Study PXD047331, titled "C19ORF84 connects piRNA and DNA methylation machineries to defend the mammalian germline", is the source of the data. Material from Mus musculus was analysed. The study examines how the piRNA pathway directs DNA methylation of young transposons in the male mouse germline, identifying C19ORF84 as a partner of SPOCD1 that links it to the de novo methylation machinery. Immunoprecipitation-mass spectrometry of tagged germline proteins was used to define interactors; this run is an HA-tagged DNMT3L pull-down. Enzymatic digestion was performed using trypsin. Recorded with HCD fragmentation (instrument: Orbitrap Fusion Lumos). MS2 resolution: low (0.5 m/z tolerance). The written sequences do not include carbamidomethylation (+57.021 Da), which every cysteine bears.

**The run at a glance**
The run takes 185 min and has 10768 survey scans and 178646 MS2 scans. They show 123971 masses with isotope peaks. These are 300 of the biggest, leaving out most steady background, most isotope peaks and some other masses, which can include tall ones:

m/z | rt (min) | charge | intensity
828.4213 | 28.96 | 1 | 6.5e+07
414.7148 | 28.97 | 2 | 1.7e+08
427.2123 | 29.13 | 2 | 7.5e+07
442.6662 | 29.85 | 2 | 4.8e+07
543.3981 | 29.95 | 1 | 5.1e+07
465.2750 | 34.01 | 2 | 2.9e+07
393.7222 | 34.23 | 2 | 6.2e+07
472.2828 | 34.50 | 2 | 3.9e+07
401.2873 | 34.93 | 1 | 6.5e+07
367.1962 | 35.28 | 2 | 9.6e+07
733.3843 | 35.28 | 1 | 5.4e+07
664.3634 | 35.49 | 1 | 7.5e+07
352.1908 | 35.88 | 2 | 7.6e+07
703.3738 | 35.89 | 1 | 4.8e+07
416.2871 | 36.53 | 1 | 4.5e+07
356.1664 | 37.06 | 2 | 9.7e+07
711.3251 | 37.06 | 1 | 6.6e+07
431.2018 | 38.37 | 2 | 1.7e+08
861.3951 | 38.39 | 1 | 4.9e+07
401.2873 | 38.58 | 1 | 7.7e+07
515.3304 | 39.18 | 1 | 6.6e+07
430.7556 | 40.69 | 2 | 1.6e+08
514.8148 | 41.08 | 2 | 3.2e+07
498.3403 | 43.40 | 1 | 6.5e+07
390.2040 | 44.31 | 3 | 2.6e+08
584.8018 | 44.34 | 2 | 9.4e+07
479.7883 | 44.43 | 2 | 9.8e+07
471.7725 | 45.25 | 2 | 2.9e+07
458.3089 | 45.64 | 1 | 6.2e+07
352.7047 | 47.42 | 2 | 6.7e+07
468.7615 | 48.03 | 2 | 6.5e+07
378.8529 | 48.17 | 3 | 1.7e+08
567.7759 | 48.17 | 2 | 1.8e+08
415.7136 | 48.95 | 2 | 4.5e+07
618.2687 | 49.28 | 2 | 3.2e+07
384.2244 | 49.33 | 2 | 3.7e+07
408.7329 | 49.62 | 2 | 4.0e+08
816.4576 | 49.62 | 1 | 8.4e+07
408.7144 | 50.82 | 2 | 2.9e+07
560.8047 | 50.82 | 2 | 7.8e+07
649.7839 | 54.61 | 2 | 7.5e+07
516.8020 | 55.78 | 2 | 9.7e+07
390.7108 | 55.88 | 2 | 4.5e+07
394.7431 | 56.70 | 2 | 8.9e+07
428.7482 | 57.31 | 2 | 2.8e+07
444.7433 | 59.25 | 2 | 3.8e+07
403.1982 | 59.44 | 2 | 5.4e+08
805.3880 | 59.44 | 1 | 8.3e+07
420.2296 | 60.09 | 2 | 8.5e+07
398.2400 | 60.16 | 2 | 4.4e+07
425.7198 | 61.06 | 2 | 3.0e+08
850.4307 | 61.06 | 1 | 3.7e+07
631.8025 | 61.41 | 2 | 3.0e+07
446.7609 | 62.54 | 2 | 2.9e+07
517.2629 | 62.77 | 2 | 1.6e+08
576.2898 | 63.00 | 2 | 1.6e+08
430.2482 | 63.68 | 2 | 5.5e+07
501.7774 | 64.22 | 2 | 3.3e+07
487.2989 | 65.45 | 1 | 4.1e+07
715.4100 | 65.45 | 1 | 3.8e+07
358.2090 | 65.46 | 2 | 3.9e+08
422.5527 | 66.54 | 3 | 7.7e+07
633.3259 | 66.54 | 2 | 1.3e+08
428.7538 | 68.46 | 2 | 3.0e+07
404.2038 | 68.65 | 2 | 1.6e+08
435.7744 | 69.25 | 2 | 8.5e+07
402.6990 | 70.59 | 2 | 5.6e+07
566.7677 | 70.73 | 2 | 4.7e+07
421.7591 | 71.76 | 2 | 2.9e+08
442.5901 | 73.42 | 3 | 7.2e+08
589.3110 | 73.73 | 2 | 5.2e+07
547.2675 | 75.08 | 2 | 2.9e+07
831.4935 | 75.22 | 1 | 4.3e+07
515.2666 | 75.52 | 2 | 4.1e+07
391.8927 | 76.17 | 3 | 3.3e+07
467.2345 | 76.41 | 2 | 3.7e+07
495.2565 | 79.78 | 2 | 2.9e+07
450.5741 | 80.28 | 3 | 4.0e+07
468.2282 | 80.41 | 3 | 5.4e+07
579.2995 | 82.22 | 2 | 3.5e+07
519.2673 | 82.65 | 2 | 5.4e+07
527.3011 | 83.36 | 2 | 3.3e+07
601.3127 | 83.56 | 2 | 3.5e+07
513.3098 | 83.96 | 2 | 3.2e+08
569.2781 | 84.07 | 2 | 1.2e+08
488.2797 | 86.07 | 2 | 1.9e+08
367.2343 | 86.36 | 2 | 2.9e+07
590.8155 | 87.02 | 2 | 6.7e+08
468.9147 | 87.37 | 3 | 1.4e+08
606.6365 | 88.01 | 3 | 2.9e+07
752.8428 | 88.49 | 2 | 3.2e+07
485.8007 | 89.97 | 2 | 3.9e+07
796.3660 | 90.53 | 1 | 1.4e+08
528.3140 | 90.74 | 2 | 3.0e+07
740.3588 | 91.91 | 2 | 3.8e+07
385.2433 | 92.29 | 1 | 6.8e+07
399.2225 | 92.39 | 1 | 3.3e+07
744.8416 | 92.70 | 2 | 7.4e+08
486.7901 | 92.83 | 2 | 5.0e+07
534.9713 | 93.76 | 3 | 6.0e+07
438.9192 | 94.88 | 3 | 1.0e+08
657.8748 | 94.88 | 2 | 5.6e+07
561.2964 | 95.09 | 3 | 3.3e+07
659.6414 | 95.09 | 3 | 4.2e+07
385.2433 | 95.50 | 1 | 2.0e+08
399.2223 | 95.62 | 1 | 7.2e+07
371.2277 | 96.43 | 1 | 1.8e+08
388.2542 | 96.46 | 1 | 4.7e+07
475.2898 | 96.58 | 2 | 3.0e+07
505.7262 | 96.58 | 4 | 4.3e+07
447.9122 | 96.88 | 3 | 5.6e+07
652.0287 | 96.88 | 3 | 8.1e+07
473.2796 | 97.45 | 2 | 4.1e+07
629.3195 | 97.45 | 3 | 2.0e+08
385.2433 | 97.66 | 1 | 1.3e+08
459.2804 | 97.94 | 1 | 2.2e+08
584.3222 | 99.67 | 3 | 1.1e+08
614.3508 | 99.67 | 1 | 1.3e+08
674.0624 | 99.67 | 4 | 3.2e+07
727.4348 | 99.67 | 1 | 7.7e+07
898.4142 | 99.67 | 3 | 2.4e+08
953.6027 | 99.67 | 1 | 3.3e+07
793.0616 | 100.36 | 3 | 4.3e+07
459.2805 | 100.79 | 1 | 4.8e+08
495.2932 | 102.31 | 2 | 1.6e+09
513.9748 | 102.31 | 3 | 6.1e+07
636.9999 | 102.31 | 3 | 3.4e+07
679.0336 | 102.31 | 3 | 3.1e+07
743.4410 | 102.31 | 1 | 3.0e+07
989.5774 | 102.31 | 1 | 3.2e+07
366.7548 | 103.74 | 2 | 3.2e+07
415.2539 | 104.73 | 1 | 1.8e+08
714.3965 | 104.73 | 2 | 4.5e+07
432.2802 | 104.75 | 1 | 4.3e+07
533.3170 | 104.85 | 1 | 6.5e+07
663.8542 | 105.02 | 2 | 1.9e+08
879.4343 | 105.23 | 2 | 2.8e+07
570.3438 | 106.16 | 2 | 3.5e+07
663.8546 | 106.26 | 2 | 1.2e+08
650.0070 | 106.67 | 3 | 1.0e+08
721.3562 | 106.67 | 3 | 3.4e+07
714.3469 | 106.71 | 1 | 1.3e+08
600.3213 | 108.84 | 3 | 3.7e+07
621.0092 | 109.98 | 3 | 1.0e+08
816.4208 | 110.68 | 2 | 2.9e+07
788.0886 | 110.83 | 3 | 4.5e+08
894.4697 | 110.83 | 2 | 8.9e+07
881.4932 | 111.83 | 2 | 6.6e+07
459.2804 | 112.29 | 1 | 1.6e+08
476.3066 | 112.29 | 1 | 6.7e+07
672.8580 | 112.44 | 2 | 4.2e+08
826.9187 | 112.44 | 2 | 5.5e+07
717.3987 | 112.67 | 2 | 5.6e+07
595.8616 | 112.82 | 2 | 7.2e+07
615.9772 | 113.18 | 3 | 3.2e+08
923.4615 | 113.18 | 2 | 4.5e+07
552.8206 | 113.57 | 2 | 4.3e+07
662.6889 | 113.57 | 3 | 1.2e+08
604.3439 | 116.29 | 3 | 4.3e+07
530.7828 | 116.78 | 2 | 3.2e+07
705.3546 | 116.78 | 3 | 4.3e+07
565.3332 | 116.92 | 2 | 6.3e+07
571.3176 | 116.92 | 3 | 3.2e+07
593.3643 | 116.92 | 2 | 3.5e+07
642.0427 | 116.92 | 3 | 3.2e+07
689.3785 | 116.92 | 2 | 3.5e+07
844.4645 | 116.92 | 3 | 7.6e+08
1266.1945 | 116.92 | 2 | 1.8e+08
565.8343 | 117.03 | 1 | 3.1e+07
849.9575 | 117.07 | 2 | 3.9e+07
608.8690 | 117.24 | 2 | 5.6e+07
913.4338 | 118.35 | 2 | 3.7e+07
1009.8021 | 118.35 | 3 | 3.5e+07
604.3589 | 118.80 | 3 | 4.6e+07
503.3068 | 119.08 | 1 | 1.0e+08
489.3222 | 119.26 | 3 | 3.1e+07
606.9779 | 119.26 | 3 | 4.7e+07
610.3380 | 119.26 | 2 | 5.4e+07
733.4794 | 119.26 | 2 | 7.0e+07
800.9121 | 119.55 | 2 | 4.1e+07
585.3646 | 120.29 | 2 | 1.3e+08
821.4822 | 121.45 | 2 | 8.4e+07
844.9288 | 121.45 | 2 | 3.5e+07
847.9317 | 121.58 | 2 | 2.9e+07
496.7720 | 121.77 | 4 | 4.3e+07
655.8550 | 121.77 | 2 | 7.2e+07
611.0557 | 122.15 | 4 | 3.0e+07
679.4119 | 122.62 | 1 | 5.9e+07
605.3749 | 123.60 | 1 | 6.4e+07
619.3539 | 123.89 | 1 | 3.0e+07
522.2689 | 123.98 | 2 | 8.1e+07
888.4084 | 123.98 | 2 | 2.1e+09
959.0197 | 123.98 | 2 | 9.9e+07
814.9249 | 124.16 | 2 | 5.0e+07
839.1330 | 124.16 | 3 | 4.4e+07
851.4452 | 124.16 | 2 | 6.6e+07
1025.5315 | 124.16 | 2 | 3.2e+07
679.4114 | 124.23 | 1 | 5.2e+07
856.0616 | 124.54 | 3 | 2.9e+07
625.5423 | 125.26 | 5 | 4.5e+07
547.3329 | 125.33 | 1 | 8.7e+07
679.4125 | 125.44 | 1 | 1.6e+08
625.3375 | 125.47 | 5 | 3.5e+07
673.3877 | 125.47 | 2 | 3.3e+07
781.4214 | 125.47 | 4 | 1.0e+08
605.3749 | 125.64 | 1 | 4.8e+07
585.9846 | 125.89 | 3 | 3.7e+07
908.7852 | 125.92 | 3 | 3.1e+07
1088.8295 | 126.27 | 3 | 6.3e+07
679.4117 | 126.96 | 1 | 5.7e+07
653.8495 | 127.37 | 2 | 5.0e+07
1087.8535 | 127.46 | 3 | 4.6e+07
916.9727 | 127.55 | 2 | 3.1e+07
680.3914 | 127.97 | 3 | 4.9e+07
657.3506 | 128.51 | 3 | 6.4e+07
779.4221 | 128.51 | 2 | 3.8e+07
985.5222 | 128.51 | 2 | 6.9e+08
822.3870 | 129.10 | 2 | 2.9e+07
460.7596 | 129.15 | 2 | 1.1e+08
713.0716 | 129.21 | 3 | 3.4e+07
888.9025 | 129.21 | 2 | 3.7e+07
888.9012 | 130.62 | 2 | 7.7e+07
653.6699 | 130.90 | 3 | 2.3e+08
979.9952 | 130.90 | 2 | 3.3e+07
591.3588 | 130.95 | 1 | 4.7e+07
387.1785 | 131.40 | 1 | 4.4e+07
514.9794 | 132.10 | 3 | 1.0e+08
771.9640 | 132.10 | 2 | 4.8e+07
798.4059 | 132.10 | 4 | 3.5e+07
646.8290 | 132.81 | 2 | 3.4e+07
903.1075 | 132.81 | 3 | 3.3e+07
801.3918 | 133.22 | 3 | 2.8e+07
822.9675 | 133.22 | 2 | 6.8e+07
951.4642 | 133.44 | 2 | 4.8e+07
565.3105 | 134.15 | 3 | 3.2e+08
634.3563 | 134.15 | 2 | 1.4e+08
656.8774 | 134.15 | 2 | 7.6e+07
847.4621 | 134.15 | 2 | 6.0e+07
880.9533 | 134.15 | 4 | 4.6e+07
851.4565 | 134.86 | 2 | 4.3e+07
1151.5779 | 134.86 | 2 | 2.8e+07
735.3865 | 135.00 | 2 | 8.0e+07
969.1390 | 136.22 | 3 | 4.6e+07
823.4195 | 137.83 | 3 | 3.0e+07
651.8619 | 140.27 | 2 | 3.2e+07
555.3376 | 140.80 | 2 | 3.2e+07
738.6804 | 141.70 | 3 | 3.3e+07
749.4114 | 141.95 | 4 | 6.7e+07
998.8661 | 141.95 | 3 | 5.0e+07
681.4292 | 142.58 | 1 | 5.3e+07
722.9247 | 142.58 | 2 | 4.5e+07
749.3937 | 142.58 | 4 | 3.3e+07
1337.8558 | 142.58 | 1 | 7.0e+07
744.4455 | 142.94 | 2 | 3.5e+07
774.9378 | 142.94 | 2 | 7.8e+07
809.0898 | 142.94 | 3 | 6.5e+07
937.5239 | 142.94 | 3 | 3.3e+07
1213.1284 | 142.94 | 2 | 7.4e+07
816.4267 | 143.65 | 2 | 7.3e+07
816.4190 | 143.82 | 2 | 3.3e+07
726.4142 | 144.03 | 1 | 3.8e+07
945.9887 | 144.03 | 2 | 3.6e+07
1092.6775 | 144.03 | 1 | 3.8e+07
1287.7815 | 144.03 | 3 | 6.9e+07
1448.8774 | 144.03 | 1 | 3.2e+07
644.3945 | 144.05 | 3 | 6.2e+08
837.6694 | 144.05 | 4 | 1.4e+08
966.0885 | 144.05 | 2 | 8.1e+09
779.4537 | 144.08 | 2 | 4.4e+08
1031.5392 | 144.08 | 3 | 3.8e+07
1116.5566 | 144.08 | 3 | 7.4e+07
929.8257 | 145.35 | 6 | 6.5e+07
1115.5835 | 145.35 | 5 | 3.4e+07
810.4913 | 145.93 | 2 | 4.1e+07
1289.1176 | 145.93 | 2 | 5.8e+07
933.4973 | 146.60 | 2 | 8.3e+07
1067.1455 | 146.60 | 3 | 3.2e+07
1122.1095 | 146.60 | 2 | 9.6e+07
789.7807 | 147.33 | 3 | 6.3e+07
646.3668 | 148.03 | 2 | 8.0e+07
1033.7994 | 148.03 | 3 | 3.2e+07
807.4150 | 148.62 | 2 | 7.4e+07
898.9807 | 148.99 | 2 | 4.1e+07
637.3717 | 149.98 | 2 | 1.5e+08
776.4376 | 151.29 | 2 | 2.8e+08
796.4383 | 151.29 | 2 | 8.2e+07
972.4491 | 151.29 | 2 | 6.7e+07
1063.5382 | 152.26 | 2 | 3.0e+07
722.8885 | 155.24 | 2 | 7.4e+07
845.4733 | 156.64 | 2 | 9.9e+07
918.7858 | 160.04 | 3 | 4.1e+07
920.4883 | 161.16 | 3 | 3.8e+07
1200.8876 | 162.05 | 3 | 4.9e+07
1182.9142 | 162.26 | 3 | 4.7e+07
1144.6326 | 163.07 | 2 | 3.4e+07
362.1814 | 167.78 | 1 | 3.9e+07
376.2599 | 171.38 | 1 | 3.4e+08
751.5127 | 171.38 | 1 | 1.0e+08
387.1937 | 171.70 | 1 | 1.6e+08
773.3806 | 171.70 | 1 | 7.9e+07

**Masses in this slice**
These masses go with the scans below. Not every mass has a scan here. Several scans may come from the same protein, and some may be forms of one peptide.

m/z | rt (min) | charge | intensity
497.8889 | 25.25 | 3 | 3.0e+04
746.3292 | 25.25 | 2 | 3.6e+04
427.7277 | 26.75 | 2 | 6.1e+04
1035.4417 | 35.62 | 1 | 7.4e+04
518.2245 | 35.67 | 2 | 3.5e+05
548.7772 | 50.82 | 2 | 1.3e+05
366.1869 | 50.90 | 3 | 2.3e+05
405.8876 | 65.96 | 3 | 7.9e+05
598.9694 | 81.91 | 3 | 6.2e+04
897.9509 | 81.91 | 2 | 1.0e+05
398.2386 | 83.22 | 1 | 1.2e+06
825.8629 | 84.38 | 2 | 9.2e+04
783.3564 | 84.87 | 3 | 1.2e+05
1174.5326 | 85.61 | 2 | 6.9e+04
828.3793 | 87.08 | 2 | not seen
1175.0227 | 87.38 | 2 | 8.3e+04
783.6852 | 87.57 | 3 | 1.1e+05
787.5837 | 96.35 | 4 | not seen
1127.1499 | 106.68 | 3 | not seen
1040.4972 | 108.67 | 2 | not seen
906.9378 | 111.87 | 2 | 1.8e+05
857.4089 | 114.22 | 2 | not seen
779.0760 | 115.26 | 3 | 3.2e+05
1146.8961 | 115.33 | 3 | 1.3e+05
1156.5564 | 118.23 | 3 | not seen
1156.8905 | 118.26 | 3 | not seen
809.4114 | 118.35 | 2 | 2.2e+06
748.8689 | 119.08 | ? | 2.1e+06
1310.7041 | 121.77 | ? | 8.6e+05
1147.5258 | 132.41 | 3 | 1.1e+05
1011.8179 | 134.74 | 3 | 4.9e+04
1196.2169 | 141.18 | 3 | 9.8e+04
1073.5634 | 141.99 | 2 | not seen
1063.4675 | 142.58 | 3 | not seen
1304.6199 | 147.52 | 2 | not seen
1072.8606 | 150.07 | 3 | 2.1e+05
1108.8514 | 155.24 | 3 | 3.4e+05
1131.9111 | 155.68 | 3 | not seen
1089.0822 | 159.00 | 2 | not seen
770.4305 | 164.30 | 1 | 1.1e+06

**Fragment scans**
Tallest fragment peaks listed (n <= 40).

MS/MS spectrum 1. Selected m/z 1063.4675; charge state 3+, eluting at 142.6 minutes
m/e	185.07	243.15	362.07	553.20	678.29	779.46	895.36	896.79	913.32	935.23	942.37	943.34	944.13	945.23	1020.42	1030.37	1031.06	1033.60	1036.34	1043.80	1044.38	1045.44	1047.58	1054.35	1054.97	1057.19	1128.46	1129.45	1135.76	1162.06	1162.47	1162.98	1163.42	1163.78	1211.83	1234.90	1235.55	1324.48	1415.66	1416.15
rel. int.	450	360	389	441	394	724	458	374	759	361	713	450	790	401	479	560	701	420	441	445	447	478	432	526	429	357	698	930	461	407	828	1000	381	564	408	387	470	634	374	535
Peak labels:
y(6)	678.29
y(7)	779.46
y(8)	942.37
y(9)	1128.46
y(11)	1324.48
b(3)	362.07
b(7)	913.32
b(18)²⁺	1030.37
b(7)-H2O	895.36
parent-H2O³⁺	1057.19
y(8) 13C	943.34
Likeliest peptide: M[Oxidation]DVFYLQPECSSSTDSPVWYTSTSLDR with an M+1 precursor
Conf.: 90%

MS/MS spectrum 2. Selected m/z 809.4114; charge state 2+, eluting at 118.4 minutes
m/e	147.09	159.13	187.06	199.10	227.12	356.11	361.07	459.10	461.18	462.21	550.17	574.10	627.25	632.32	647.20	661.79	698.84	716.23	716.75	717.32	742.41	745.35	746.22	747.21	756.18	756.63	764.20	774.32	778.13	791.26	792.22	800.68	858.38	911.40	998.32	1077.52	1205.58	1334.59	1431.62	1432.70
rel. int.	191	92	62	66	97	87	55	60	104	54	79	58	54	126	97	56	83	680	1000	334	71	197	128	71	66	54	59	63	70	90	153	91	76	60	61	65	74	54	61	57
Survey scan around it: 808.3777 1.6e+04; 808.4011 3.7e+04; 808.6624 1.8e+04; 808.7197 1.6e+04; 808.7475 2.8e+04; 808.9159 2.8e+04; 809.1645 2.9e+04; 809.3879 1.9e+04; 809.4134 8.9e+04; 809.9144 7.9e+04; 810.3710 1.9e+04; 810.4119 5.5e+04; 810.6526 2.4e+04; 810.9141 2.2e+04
Peak labels:
y(5)	632.32
y(6)	745.35
y(7)	858.38
y(10)	1205.58
y(11)	1334.59
y(12)	1431.62
y(12)²⁺	716.75
b(2)	187.06
y(8)-H2O	911.40
b(7)-H2O	742.41
a(2)	159.13
parent-H2O²⁺	800.68
y(12) 13C	1432.70
Likeliest peptide: SVPEEM[Oxidation]ALLQSLER
Conf.: 90%

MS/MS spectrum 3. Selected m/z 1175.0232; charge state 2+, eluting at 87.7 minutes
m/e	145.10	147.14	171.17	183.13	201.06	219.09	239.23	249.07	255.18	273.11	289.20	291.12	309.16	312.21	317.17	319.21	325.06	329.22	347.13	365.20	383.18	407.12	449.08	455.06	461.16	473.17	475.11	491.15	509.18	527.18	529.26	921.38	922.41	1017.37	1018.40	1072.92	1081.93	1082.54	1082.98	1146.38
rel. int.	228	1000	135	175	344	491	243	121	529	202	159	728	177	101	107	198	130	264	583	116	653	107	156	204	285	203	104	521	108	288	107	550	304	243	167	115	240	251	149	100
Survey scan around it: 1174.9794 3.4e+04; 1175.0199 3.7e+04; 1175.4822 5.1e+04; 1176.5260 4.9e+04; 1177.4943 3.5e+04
Peak labels: none made
Likeliest peptide: none found

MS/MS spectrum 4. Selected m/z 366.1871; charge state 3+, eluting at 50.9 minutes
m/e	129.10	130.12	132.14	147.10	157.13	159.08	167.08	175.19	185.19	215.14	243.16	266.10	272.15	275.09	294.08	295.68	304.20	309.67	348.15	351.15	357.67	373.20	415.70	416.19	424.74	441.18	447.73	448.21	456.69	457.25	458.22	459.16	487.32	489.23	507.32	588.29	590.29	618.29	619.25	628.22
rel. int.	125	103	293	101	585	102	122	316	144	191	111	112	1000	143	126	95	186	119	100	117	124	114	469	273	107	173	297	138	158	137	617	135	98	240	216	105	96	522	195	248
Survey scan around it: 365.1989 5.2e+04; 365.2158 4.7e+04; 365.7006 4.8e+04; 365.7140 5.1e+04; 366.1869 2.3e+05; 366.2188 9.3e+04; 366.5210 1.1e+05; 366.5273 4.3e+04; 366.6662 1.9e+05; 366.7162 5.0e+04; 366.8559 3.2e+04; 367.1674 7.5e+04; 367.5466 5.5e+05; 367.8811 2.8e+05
Peak labels:
y(1)	175.19
y(4)	507.32
y(7)²⁺	456.69
b(2)	185.19
b(5)	590.29
b(5)²⁺	295.68
b(2)-H2O	167.08
a(2) or y(1)-H2O	157.13
Likeliest peptide: AIEEM[Oxidation]GFKR
Conf.: 90%

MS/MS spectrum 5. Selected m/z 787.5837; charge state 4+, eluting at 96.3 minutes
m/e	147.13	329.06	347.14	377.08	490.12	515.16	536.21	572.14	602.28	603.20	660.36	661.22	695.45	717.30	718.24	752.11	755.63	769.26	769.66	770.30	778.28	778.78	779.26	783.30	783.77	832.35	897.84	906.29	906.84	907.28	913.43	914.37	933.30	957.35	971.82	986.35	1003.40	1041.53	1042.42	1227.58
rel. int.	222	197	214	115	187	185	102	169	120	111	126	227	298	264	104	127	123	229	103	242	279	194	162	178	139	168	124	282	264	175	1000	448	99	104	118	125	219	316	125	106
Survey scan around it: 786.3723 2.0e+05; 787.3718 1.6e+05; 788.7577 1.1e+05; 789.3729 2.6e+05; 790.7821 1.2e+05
Peak labels:
y(1)	147.13
y(3)	377.08
y(4)	490.12
y(6)	660.36
y(7)	717.30
y(8)	832.35
y(10)	1003.40
b(7)	933.30
b(14)²⁺	906.29
y(19)-H2O²⁺	1041.53
b(14)-NH3²⁺ or b(14)-H2O²⁺	897.84
y(18)²⁺ or y(10)-NH3	986.35
y(7) 13C	718.24
Likeliest peptide: M[Oxidation]NHLEYEDQYKDDNFGEGNDGGILDDK
Conf.: 90%

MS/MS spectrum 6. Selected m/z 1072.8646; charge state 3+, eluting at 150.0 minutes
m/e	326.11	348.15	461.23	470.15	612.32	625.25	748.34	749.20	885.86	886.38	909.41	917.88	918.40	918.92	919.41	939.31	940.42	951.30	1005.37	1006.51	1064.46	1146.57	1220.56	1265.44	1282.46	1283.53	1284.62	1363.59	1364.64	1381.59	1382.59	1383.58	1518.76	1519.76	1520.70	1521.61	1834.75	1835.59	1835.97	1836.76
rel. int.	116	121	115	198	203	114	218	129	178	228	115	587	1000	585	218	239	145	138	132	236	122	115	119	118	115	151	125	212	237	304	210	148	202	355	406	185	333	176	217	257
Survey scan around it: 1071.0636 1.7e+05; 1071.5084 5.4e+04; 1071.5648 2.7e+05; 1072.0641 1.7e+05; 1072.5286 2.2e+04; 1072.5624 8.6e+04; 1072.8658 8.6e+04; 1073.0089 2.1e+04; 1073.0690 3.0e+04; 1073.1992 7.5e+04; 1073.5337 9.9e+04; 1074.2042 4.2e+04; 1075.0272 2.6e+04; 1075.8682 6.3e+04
Peak labels:
y(8)	1006.51
y(16)	1834.75
y(16)²⁺	918.40
b(8)	939.31
b(8)²⁺	470.15
b(11)	1282.46
b(12)	1381.59
b(3)-H2O	348.15
b(11)-NH3	1265.44
b(12)-H2O	1363.59
b(12)-NH3	1364.64
b(16)-H2O²⁺	886.38
y(16)-NH3²⁺ or y(16)-H2O²⁺	909.41
b(8) 13C	940.42
b(12) 13C	1382.59
y(16) 13C	1835.59
Likeliest peptide: HLDCDANLLETVPPDVGSM[Oxidation]ESLELLYLR with an M+1 precursor
Conf.: 60%
Other candidates: HLDCDAN[Deamidated]LLETVPPDVGSM[Oxidation]ESLELLYLR, 25%
The 1 Da shift has two readings: isotope or deamidation.

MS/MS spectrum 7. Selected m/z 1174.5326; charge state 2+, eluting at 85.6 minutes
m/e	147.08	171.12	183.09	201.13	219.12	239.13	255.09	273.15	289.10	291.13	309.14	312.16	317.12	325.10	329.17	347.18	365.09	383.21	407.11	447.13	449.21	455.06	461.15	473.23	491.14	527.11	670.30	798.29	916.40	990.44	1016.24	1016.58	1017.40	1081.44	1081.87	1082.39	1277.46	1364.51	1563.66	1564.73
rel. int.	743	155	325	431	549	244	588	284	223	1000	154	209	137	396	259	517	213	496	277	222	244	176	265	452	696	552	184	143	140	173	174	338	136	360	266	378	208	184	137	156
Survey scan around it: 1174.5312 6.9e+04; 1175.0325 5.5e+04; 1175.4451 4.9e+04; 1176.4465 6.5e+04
Peak labels:
y(1)	147.08
y(4)	447.13
y(9)	1016.58
y(12)	1277.46
y(13)	1364.51
y(15)	1563.66
y(21)²⁺	1081.44
b(4)	383.21
b(4)-H2O	365.09
y(9) 13C	1017.40
y(15) 13C	1564.73
Likeliest peptide: SVPVDSAEAQSGGM[Oxidation]PEETLENGK
Conf.: 90%

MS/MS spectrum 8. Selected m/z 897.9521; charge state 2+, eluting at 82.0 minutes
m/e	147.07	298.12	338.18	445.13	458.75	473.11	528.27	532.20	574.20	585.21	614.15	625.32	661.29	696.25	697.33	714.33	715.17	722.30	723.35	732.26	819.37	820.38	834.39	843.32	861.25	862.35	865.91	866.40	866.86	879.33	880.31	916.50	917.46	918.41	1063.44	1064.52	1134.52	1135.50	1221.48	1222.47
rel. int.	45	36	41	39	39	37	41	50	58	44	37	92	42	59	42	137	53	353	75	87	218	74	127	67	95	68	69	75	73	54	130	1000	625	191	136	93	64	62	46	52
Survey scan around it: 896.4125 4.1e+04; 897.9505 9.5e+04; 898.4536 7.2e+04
Peak labels:
y(1)	147.07
y(5)	528.27
y(6)	625.32
y(7)	722.30
y(8)	819.37
y(9)	916.50
y(9)²⁺	458.75
y(10)	1063.44
y(10)²⁺	532.20
y(11)	1134.52
y(12)	1221.48
b(4)	445.13
b(5)	574.20
b(6)	661.29
b(7)	732.26
b(8)	879.33
b(3)-H2O	298.12
b(7)-H2O	714.33
b(8)-H2O	861.25
b(7)-H2O 13C	715.17
y(7) 13C	723.35
y(8) 13C	820.38
y(9) 13C	917.46
y(10) 13C	1064.52
Likeliest peptide: TTIEESAM[Oxidation]PPPPPQGVK
Conf.: 99%

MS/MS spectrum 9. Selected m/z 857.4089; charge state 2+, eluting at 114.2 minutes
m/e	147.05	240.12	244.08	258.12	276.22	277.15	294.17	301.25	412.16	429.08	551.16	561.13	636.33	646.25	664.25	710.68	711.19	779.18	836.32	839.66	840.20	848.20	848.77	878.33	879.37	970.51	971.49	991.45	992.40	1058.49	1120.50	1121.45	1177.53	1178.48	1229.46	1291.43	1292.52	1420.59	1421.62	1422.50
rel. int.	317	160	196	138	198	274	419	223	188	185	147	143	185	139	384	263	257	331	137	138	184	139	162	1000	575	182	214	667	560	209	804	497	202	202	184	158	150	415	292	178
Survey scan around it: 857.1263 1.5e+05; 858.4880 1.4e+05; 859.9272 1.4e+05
Peak labels: none made
Likeliest peptide: not identified

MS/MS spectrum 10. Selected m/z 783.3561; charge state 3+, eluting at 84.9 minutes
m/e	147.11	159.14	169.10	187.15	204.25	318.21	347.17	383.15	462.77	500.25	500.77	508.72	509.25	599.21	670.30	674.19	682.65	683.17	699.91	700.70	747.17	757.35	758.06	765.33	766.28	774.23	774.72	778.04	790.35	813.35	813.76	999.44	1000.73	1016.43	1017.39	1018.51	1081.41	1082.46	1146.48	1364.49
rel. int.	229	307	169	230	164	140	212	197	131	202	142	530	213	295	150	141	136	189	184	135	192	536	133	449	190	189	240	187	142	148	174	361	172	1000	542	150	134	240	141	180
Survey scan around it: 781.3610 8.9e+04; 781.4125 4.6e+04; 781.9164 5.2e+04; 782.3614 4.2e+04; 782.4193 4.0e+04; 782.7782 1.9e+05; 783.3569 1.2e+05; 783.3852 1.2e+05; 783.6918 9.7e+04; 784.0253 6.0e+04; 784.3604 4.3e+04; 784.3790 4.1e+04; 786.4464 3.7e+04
Same neutral mass as scan 7, at another charge. The peaks in common include that scan's b(4), y(1), y(9), y(13) and y(21)²⁺.
Peak labels:
y(1)	147.11
y(2)	204.25
y(3)	318.21
y(7)	790.35
y(9)	1016.43
y(9)²⁺	508.72
y(13)	1364.49
y(13)²⁺	683.17
y(14)²⁺	747.17
y(21)²⁺	1081.41
b(2)	187.15
b(4)	383.15
y(9)-NH3	999.44
y(10)-NH3	1146.48
b(2)-H2O	169.10
a(2)	159.14
a(8)	757.35
y(9) 13C	1017.39
Likeliest peptide: SVPVDSAEAQSGGM[Oxidation]PEETLENGK
Conf.: 90%

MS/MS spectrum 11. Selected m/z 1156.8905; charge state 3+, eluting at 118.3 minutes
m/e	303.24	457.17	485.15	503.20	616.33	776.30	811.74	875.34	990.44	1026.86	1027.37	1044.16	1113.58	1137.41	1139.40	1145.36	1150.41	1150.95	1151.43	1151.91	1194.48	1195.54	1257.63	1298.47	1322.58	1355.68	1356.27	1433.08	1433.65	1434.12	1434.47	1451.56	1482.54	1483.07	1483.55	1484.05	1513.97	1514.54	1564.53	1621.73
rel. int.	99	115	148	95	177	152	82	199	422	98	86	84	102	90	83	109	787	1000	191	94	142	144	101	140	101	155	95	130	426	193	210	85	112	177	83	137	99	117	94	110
Peak labels:
y(2)	303.24
y(5)	616.33
y(6)	776.30
y(7)	875.34
y(9)	1137.41
y(10)	1194.48
y(14)²⁺	811.74
y(23)²⁺	1298.47
y(24)²⁺	1355.68
y(26)²⁺	1433.65
y(27)²⁺	1483.07
y(28)²⁺	1564.53
y(29)²⁺	1621.73
y(30)³⁺	1113.58
b(4)	503.20
b(4)-H2O	485.15
parent-H2O³⁺	1150.41
Likeliest peptide: EPLYVGVDDDKEVATVDGLEQ[Deamidated]GYVVCPSEKR with an M+1 precursor
Conf.: 85%

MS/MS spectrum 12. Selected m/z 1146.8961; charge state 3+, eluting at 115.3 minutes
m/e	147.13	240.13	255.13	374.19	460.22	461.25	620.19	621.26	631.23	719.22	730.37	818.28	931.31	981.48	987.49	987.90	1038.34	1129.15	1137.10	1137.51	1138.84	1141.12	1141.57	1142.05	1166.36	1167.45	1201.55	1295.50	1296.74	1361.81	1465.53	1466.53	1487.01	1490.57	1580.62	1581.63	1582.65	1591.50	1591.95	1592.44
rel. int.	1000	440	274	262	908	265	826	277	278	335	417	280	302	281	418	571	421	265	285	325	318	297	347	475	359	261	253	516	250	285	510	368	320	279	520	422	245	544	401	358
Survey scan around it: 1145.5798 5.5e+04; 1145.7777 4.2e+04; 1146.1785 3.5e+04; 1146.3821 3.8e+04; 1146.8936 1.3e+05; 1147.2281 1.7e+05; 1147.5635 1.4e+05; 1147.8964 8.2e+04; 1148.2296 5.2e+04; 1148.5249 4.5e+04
Peak labels:
y(1)	147.13
y(4)	460.22
y(5)	620.19
y(6)	719.22
y(7)	818.28
y(8)	981.48
y(9)	1038.34
y(10)	1166.36
y(11)	1295.50
y(13)	1465.53
y(14)	1580.62
y(29)²⁺	1591.50
b(5)	631.23
b(6)	730.37
b(18)²⁺	987.90
b(21)²⁺	1137.51
b(22)²⁺	1201.55
b(27)²⁺	1490.57
b(2)-H2O	240.13
parent-H2O³⁺	1141.12
y(4) 13C	461.25
y(5) 13C	621.26
y(10) 13C	1167.45
y(13) 13C	1466.53
y(14) 13C	1581.63
Likeliest peptide: KEPLYVGVDDDKEVATVDGLEQGYVVCPSEK
Conf.: 99%

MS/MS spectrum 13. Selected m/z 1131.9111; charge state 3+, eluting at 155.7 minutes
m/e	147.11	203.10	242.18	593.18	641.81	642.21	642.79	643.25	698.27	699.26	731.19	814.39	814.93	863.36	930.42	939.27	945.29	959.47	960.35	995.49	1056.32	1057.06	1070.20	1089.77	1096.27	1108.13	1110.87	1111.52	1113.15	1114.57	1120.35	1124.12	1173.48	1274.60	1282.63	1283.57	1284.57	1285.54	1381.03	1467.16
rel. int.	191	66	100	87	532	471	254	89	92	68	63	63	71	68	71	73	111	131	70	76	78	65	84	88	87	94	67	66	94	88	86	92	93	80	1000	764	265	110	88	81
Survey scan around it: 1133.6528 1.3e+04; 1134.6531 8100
Peak labels:
y(8)	959.47
y(10)²⁺	593.18
y(11)	1282.63
y(11)²⁺	641.81
y(12)²⁺	698.27
y(19)²⁺	1110.87
b(6)	731.19
b(8)	945.29
b(10)	1173.48
b(18)²⁺	1056.32
b(22)²⁺	1274.60
b(19)-H2O²⁺	1096.27
y(8) 13C	960.35
y(11) 13C	1283.57
Likeliest peptide: LM[Oxidation]ENLNTLDLQNNDLLQIPPELGNCVQLR
Conf.: 90%

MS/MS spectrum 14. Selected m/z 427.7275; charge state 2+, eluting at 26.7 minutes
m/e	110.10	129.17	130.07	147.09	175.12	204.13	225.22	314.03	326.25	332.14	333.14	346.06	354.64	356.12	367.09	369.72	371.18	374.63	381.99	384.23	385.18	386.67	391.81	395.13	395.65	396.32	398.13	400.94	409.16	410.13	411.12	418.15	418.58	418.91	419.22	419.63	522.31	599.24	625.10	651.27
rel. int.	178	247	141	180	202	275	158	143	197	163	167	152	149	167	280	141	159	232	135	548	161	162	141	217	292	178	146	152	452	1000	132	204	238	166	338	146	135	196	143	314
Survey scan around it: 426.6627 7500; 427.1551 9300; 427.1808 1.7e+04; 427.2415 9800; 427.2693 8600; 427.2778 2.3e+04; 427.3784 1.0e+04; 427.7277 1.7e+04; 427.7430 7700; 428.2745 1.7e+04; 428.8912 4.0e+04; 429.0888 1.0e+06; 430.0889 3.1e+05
Peak labels:
y(1)	147.09
y(2)	204.13
y(3)	333.14
b(4)	522.31
b(5)	651.27
a(1) or y(1)-H2O	129.17
parent-H2O²⁺	418.58
imm. H	110.10
Likeliest peptide: RHVEEGK
Conf.: 80%

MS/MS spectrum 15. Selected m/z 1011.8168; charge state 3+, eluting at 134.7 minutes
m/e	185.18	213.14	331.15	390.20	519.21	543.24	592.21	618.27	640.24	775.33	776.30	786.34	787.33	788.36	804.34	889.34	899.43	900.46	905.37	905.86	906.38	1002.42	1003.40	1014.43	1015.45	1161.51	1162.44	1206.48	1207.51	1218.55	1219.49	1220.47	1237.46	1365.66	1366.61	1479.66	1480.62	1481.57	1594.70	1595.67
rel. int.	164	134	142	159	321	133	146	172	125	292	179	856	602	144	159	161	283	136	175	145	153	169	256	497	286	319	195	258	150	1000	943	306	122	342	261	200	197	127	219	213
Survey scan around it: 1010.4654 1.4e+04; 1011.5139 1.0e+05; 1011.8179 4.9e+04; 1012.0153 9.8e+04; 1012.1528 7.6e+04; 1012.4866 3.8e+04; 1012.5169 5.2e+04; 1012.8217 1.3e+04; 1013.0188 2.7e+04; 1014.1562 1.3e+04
Peak labels:
y(8)	775.33
y(9)	889.34
y(10)	1002.42
y(12)	1206.48
b(17)-H2O²⁺	905.37
y(8) 13C	776.30
y(12) 13C	1207.51
Likeliest peptide: EFVQLVCPDAGQQAGQVGFLNPN[Deamidated]GSSQGK
Conf.: 50%

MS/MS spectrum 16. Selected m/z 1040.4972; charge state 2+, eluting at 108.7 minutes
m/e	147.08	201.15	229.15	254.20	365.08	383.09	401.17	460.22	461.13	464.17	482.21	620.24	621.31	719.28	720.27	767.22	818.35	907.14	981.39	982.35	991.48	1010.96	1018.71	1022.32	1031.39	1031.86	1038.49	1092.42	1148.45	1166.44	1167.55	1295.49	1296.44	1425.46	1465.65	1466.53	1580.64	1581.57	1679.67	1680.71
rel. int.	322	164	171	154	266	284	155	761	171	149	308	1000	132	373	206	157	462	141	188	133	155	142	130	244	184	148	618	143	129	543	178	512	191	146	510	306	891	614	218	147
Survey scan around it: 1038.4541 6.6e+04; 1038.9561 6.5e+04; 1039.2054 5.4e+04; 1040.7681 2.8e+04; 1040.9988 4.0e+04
Compared with scan 12, this peptide measures about 1358.69 Da lighter. Recurring here: scan 12's y(6), y(7), y(8), y(9), y(10), y(11), y(13) and y(14).
Peak labels:
y(1)	147.08
y(4)	460.22
y(5)	620.24
y(6)	719.28
y(7)	818.35
y(8)	981.39
y(9)	1038.49
y(10)	1166.44
y(11)	1295.49
y(13)	1465.65
y(14)	1580.64
y(15)	1679.67
b(2)	229.15
b(4)	401.17
y(10)-H2O	1148.45
b(4)-H2O	383.09
b(5)-H2O	482.21
b(8)-H2O	767.22
a(2)	201.15
parent-H2O²⁺	1031.39
y(4) 13C	461.13
y(5) 13C	621.31
y(6) 13C	720.27
y(8) 13C	982.35
y(10) 13C	1167.55
y(11) 13C	1296.44
y(13) 13C	1466.53
y(14) 13C	1581.57
y(15) 13C	1680.71
Likeliest peptide: EVATVDGLEQGYVVCPSEK
Conf.: 99%

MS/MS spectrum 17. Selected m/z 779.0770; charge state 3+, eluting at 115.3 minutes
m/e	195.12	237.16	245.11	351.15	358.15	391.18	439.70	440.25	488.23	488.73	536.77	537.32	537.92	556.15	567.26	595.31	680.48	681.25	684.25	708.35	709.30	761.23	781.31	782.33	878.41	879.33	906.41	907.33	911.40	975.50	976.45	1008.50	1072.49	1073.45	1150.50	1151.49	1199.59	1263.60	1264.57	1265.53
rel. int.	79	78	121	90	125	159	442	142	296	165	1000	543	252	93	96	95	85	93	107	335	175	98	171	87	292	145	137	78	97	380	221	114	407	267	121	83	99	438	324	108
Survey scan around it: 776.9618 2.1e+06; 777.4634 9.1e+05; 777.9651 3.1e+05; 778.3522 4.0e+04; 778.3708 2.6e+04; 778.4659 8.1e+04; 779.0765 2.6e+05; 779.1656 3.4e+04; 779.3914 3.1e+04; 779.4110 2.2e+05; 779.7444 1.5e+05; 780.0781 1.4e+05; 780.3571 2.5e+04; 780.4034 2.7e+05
Peak labels:
y(6)	684.25
y(7)	781.31
y(7)²⁺	391.18
y(8)	878.41
y(8)²⁺	439.70
y(9)	975.50
y(9)²⁺	488.23
y(10)	1072.49
y(10)²⁺	536.77
b(2)	237.16
b(3)	351.15
b(5)	595.31
b(6)	708.35
b(8)	906.41
b(10)	1150.50
b(11)	1263.60
b(12)²⁺	681.25
b(6) 13C	709.30
y(7) 13C	782.33
y(8) 13C	879.33
b(8) 13C	907.33
y(9) 13C	976.45
y(10) 13C	1073.45
b(10) 13C	1151.49
b(11) 13C	1264.57
Likeliest peptide: VHNPFLPTPM[Oxidation]LPPPPPPPM[Oxidation]AR
Conf.: 99%

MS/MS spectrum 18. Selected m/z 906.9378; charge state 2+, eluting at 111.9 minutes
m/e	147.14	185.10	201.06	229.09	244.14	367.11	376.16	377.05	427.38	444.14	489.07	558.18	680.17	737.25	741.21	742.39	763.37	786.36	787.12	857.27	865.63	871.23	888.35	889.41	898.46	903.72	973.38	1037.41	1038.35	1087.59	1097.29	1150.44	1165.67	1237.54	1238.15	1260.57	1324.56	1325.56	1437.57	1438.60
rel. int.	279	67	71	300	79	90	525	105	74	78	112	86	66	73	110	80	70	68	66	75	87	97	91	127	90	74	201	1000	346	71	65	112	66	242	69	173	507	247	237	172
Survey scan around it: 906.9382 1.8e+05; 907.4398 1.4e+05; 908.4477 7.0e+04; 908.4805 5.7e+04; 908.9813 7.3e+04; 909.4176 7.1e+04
Peak labels:
y(1)	147.14
y(9)	1037.41
y(10)	1150.44
y(11)	1237.54
y(12)	1324.56
y(13)	1437.57
b(2)	229.09
b(3)	376.16
b(4)	489.07
b(5)-H2O	558.18
b(11)-H2O	1260.57
a(2)	201.06
b(3) 13C	377.05
y(9) 13C	1038.35
y(12) 13C	1325.56
y(13) 13C	1438.60
Likeliest peptide: NNFLSSLPEEM[Oxidation]SSLTK
Conf.: 90%

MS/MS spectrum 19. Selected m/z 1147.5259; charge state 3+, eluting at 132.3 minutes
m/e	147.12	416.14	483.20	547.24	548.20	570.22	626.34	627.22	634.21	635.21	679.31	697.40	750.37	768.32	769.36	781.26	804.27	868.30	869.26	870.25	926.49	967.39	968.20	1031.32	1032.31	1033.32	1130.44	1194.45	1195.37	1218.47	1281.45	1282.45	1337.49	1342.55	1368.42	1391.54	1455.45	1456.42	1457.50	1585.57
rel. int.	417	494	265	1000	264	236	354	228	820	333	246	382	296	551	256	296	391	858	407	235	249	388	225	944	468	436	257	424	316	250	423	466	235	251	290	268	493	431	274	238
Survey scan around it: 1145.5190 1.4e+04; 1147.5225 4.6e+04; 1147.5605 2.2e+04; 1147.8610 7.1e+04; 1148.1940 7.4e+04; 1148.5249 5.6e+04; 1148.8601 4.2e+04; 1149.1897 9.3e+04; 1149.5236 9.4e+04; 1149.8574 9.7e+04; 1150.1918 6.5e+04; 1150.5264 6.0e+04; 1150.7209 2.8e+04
Peak labels:
y(5)	547.24
y(6)	634.21
y(7)	781.26
y(8)	868.30
y(9)	1031.32
y(10)	1194.45
y(11)	1281.45
y(12)	1368.42
y(13)	1455.45
y(25)²⁺	1337.49
b(4)	416.14
b(6)	626.34
b(7)	697.40
b(8)	768.32
b(10)	926.49
b(7)-H2O	679.31
b(8)-H2O	750.37
y(5) 13C	548.20
y(6) 13C	635.21
b(8) 13C	769.36
y(8) 13C	869.26
y(9) 13C	1032.31
y(10) 13C	1195.37
y(13) 13C	1456.42
Likeliest peptide: VSQTPIAAGTGPNFSLSDLESSSYYSM[Oxidation]SPGAM[Oxidation]R
Conf.: 90%

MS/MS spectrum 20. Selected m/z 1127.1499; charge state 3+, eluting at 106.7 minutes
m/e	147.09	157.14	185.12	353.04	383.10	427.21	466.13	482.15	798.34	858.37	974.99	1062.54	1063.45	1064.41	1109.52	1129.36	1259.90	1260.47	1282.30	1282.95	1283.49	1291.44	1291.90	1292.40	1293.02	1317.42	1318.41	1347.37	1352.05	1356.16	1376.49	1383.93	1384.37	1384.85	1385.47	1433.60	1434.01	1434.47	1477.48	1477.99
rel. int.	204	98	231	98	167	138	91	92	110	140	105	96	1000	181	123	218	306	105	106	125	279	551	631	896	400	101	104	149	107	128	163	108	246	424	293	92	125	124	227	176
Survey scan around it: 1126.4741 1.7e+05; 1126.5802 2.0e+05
Peak labels:
y(1)	147.09
y(7)	858.37
y(11)	1260.47
y(12)	1317.42
y(23)²⁺	1291.90
y(25)²⁺	1384.37
y(26)²⁺	1434.01
y(27)²⁺	1477.48
b(2)	185.12
b(4)	427.21
b(8)	798.34
a(2)	157.14
y(23)-NH3²⁺ or y(23)-H2O²⁺	1282.95
y(12) 13C	1318.41
Likeliest peptide: IALESVGQPEEQM[Oxidation]ESGNCSGGDDDWTHLSSK
Conf.: 90%

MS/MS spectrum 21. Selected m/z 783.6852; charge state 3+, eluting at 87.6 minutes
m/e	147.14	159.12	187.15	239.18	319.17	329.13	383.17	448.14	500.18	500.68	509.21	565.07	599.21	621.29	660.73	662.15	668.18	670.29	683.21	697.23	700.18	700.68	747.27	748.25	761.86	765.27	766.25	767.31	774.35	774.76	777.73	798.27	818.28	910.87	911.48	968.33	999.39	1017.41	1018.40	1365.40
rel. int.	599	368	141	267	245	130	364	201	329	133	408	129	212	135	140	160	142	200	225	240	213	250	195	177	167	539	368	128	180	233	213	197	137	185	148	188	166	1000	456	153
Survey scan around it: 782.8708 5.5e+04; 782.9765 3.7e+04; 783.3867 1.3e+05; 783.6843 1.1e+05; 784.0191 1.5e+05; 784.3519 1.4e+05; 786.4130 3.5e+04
Against scan 10, this peptide measures about 0.99 Da heavier. The peaks in common include that scan's b(2), b(4), y(1), y(9)²⁺, y(13)²⁺ and y(14)²⁺.
Peak labels:
y(1)	147.14
y(3)	319.17
y(4)	448.14
y(6)	662.15
y(9)	1017.41
y(9)²⁺	509.21
y(13)	1365.40
y(13)²⁺	683.21
y(14)²⁺	747.27
b(2)	187.15
b(4)	383.17
b(12)²⁺	565.07
y(9)-H2O	999.39
a(2)	159.12
parent-H2O³⁺	777.73
y(9) 13C	1018.40
Likeliest peptide: SVPVDSAEAQSGGM[Oxidation]PEETLEN[Deamidated]GK
Conf.: 85%

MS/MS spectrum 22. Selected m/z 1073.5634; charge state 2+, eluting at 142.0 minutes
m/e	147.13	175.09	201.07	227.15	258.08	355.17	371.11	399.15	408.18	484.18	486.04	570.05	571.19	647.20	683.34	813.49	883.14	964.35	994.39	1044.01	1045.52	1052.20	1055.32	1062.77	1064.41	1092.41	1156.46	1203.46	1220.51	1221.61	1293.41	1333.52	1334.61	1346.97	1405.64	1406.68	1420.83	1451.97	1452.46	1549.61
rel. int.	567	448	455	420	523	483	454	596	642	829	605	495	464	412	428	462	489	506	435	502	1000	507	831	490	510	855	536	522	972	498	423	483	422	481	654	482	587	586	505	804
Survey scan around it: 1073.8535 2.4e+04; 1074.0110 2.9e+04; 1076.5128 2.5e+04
Peak labels:
y(1)	147.13
y(3)	408.18
y(8)	964.35
y(9)	1092.41
y(10)	1220.51
y(11)	1333.52
y(13)	1549.61
b(2)	227.15
b(3)	355.17
b(4)	484.18
b(7)	813.49
b(12)-H2O	1405.64
parent-H2O²⁺	1064.41
y(10) 13C	1221.61
y(11) 13C	1334.61
b(12)-H2O 13C	1406.68
Likeliest peptide: LLQELDTLQQQLDSLNM[Oxidation]K
Conf.: 90%

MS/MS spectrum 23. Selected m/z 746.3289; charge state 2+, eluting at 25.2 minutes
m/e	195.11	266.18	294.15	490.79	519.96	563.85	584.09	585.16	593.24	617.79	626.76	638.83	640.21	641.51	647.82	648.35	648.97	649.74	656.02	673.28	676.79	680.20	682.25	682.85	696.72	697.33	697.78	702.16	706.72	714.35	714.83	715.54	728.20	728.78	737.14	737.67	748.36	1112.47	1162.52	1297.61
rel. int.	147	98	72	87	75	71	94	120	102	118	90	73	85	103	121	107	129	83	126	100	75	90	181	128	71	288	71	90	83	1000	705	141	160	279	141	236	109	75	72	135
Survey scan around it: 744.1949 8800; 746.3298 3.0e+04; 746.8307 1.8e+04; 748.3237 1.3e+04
Peak labels:
y(2)	294.15
y(9)	1112.47
y(10)²⁺	585.16
y(12)	1297.61
b(2)	195.11
b(3)	266.18
b(8)-H2O or b(13)²⁺	673.28
parent-H2O²⁺	737.67
Likeliest peptide: GHAGGSHSNQHQM[Oxidation]K
Conf.: 90%

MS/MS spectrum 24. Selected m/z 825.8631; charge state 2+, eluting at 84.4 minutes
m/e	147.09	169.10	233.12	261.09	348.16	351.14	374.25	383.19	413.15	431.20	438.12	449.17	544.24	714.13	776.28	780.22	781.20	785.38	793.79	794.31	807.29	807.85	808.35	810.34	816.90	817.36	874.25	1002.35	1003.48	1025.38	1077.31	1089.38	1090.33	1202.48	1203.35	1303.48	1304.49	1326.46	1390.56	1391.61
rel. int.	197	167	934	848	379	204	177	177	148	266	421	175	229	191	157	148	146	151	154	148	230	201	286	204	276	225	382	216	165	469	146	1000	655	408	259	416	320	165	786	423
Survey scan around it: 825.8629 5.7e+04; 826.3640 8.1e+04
Peak labels:
y(1)	147.09
y(3)	351.14
y(4)	438.12
y(6)	714.13
y(7)	874.25
y(8)	1002.35
y(9)	1089.38
y(10)	1202.48
y(11)	1303.48
y(12)	1390.56
b(2)	261.09
b(3)	348.16
b(4)	449.17
b(4)-H2O	431.20
b(5)-H2O	544.24
a(2)	233.12
parent-H2O²⁺	816.90
y(8) 13C	1003.48
y(9) 13C	1090.33
y(10) 13C	1203.35
y(11) 13C	1304.49
y(12) 13C	1391.61
Likeliest peptide: M[Oxidation]LSTLSQCEFSM[Oxidation]GK
Conf.: 99%

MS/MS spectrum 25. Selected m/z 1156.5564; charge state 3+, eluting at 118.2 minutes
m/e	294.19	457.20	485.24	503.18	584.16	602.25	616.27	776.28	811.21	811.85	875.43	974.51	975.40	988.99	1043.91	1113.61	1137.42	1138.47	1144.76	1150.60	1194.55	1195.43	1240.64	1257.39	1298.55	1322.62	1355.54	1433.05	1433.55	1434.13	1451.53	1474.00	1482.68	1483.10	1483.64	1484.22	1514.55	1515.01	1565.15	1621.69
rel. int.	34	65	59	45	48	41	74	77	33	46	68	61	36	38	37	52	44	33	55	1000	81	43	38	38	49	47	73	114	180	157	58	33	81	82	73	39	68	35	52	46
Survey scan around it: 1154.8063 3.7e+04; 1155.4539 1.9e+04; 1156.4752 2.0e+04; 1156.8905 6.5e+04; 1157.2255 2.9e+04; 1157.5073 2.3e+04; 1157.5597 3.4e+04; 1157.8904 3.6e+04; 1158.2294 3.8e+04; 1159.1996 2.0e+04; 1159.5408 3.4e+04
Peak labels: none made
Likeliest peptide: unassigned

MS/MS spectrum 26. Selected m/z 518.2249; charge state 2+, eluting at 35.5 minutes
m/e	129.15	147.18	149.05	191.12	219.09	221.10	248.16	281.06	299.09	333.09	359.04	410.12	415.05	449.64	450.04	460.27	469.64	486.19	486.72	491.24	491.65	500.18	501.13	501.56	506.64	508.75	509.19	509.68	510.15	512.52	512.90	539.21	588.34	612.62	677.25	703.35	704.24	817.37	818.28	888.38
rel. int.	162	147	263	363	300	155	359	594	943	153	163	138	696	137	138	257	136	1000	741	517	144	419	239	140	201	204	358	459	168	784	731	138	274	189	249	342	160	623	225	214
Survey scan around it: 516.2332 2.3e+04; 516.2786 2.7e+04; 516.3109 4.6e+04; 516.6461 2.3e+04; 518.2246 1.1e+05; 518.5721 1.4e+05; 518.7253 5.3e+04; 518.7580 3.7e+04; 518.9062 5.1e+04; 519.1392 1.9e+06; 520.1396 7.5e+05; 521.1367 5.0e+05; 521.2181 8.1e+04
Peak labels:
y(1)	147.18
y(2)	248.16
y(4)	460.27
y(6)	588.34
y(7)	703.35
y(8)	817.37
y(9)	888.38
b(2)	219.09
b(3)	333.09
y(1)-H2O	129.15
a(2)	191.12
parent-H2O²⁺	509.68
y(7) 13C	704.24
y(8) 13C	818.28
Likeliest peptide: M[Oxidation]ANDAGPDTK
Conf.: 99%

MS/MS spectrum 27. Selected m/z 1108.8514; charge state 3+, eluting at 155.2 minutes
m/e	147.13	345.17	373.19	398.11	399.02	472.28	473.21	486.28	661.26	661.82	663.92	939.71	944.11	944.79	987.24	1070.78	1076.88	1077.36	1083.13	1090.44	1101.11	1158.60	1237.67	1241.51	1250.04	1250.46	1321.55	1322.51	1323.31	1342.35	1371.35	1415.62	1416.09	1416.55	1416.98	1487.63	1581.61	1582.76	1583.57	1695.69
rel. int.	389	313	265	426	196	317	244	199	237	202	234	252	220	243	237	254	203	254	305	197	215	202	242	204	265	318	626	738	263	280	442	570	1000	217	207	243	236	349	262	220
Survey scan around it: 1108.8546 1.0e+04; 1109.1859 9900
Peak labels:
y(1)	147.13
y(9)	1077.36
y(11)	1321.55
y(11)²⁺	661.26
y(13)	1581.61
y(14)	1695.69
b(3)	373.19
b(4)	472.28
b(12)	1371.35
y(3) or a(3)	345.17
Likeliest peptide: LCVVLGPYGPEWQENPYPFQCTIDDPTK with an M+1 precursor
Conf.: 70%

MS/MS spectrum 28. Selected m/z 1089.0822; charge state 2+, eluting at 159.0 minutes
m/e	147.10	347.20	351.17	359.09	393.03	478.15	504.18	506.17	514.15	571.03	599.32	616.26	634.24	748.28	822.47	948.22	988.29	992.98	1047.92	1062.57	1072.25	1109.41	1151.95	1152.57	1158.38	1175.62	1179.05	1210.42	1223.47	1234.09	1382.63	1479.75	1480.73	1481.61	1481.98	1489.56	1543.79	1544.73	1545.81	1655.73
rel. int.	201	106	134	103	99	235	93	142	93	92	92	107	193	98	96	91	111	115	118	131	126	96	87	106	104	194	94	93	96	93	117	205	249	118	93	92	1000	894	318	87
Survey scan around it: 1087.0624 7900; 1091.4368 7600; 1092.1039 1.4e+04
Peak labels:
y(1)	147.10
y(3)	351.17
y(9)	1062.57
y(10)	1175.62
y(14)	1543.79
b(4)	393.03
b(5)	506.17
b(6)	634.24
b(6)-H2O	616.26
a(5)	478.15
y(14) 13C	1544.73
Likeliest peptide: FSSALQPGTLLDLLQIEGM[Oxidation]K
Conf.: 90%

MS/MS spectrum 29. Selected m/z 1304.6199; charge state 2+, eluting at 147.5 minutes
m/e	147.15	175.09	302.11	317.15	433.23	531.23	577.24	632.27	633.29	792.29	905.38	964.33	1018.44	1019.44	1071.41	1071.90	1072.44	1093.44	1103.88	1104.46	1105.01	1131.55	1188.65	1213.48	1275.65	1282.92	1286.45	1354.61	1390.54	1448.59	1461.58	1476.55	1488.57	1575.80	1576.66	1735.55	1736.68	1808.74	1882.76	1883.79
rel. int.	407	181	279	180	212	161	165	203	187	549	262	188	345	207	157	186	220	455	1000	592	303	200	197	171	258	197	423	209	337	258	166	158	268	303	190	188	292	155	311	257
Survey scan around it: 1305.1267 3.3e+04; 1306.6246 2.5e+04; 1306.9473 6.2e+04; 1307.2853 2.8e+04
Peak labels:
y(3)	317.15
y(5)	531.23
y(6)	632.27
y(7)	792.29
y(8)	905.38
y(9)	1018.44
y(10)	1131.55
y(11)	1188.65
y(12)	1275.65
y(13)	1390.54
y(14)	1461.58
y(15)	1575.80
y(16)	1735.55
y(17)	1882.76
b(4)-H2O	433.23
y(1) or a(2)	175.09
y(9) 13C	1019.44
y(15) 13C	1576.66
y(17) 13C	1883.79
Likeliest peptide: TTTFFQFCNADSGILLCTDVAAR
Conf.: 90%

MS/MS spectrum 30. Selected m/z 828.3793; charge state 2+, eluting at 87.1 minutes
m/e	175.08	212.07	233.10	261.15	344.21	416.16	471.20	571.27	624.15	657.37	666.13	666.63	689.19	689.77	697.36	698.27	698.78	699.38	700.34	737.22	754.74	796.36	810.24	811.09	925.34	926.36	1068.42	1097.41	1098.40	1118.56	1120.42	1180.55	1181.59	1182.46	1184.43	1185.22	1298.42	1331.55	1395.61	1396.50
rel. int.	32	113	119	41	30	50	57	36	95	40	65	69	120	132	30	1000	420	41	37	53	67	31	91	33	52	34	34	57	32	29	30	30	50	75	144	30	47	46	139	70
Peak labels:
y(1)	175.08
y(5)	624.15
y(6)	737.22
y(8)	925.34
y(10)	1097.41
y(11)	1184.43
y(12)	1298.42
y(13)	1395.61
y(13)²⁺	698.27
y(14)²⁺	754.74
b(2)	261.15
y(13)-H2O²⁺	689.19
a(2)	233.10
y(8) 13C	926.36
y(10) 13C	1098.40
y(13) 13C	1396.50
Likeliest peptide: FLPNSGDSTLAM[Oxidation]CAR
Conf.: 99%

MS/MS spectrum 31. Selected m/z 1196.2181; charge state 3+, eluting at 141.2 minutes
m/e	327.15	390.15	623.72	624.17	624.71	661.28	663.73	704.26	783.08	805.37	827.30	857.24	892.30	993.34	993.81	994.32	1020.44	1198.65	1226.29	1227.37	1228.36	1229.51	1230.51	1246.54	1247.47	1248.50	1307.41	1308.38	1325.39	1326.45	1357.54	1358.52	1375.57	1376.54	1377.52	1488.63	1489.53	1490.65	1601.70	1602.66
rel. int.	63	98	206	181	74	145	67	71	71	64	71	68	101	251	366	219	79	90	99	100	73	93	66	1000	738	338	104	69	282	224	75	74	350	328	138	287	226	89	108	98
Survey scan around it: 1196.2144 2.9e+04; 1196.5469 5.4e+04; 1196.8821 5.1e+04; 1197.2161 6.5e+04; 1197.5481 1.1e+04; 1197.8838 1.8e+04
Peak labels:
y(3)	390.15
y(6)	704.26
y(7)	805.37
y(8)	892.30
y(9)	1020.44
y(11)	1246.54
y(11)²⁺	623.72
y(12)	1375.57
y(13)	1488.63
y(14)	1601.70
b(11)	1226.29
b(12)	1325.39
b(19)²⁺	993.34
y(11)-NH3	1229.51
y(12)-H2O	1357.54
b(4)-H2O	327.15
b(12)-H2O	1307.41
b(16)-H2O²⁺	827.30
y(11)-NH3 13C	1230.51
y(11) 13C	1247.47
b(12)-H2O 13C	1308.38
b(12) 13C	1326.45
y(12) 13C	1376.54
y(13) 13C	1489.53
y(14) 13C	1602.66
Likeliest peptide: EGSAFEDDDM[Oxidation]LVSTSASNLLLEPEQSTSNLNEK
Conf.: 90%

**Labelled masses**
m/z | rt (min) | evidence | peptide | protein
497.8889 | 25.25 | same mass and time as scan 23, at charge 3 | GHAGGSHSNQHQM[Oxidation]K | Dtna
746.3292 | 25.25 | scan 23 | GHAGGSHSNQHQM[Oxidation]K | Dtna
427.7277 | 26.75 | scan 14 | RHVEEGK (uncertain) | Snx18, if the peptide is right
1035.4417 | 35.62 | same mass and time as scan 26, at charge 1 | M[Oxidation]ANDAGPDTK | Ddx18
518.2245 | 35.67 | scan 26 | M[Oxidation]ANDAGPDTK | Ddx18
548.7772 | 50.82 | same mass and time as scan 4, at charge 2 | AIEEM[Oxidation]GFKR | Ddx18
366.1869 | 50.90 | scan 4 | AIEEM[Oxidation]GFKR | Ddx18
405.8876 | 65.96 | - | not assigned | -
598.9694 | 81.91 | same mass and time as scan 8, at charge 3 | TTIEESAM[Oxidation]PPPPPQGVK | Rad21
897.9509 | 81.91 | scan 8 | TTIEESAM[Oxidation]PPPPPQGVK | Rad21
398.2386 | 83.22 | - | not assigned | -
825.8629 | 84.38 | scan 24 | M[Oxidation]LSTLSQCEFSM[Oxidation]GK | Thoc7
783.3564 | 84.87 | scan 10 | SVPVDSAEAQSGGM[Oxidation]PEETLENGK | Ddx18
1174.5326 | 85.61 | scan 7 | SVPVDSAEAQSGGM[Oxidation]PEETLENGK | Ddx18
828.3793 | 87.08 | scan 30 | FLPNSGDSTLAM[Oxidation]CAR | Dcaf8
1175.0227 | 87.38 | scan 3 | not assigned | -
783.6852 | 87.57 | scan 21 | SVPVDSAEAQSGGM[Oxidation]PEETLEN[Deamidated]GK | Ddx18
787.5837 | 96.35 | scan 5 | M[Oxidation]NHLEYEDQYKDDNFGEGNDGGILDDK | Rad21
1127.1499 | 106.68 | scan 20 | IALESVGQPEEQM[Oxidation]ESGNCSGGDDDWTHLSSK | Sqstm1
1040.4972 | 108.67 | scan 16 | EVATVDGLEQGYVVCPSEK | Ddx18
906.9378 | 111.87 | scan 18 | NNFLSSLPEEM[Oxidation]SSLTK | Lrrc40
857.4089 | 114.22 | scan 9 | not assigned | -
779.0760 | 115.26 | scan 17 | VHNPFLPTPM[Oxidation]LPPPPPPPM[Oxidation]AR | Nfia
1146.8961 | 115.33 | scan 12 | KEPLYVGVDDDKEVATVDGLEQGYVVCPSEK | Ddx18
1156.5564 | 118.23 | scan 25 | not assigned | -
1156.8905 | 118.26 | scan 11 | EPLYVGVDDDKEVATVDGLEQ[Deamidated]GYVVCPSEKR with an M+1 precursor | Ddx18
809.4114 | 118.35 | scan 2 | SVPEEM[Oxidation]ALLQSLER | Lrrc40
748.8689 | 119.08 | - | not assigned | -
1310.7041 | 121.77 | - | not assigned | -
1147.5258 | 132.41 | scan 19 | VSQTPIAAGTGPNFSLSDLESSSYYSM[Oxidation]SPGAM[Oxidation]R | Nfia
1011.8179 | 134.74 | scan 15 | EFVQLVCPDAGQQAGQVGFLNPN[Deamidated]GSSQGK (only a guess) | Nfia, if the peptide is right
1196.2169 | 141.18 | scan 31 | EGSAFEDDDM[Oxidation]LVSTSASNLLLEPEQSTSNLNEK | Rad21
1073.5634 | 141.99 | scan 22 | LLQELDTLQQQLDSLNM[Oxidation]K | Ift74
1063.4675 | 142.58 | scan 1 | M[Oxidation]DVFYLQPECSSSTDSPVWYTSTSLDR with an M+1 precursor | Zmym2
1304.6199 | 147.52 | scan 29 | TTTFFQFCNADSGILLCTDVAAR | Ddx18
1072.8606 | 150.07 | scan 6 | HLDCDANLLETVPPDVGSM[Oxidation]ESLELLYLR with an M+1 precursor (uncertain) | Lrrc40
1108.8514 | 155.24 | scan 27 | LCVVLGPYGPEWQENPYPFQCTIDDPTK with an M+1 precursor (uncertain) | Snx18, if the peptide is right
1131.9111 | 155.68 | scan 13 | LM[Oxidation]ENLNTLDLQNNDLLQIPPELGNCVQLR | Lrrc40
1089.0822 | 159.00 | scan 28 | FSSALQPGTLLDLLQIEGM[Oxidation]K | Vps37c
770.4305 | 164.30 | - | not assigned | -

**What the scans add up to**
- Scans 2, 6, 13 and 18: 4 peptides of Leucine-rich repeat-containing protein 40 (Lrrc40, Q9CRC8). These scans cover residues 224-251, 303-316, 481-496 and 540-568 of its 602 residues.
- Scans 4, 7, 10, 11, 12, 16, 21, 26 and 29: 7 peptides of ATP-dependent RNA helicase DDX18 (Ddx18, Q8K363). These scans cover residues 60-82, 118-127, 183-191, 371-402 and 455-477 of its 660 residues.
- Scans 5, 8 and 31: 3 peptides of Double-strand-break repair protein rad21 homolog (Rad21, Q61550). These scans cover residues 173-232 and 465-481 of its 635 residues.
- Scans 17 and 19: 2 peptides of Nuclear factor 1 A-type (Nfia, Q02780). These scans cover residues 254-286 and 450-470 of its 532 residues. Scan 15 may belong here too.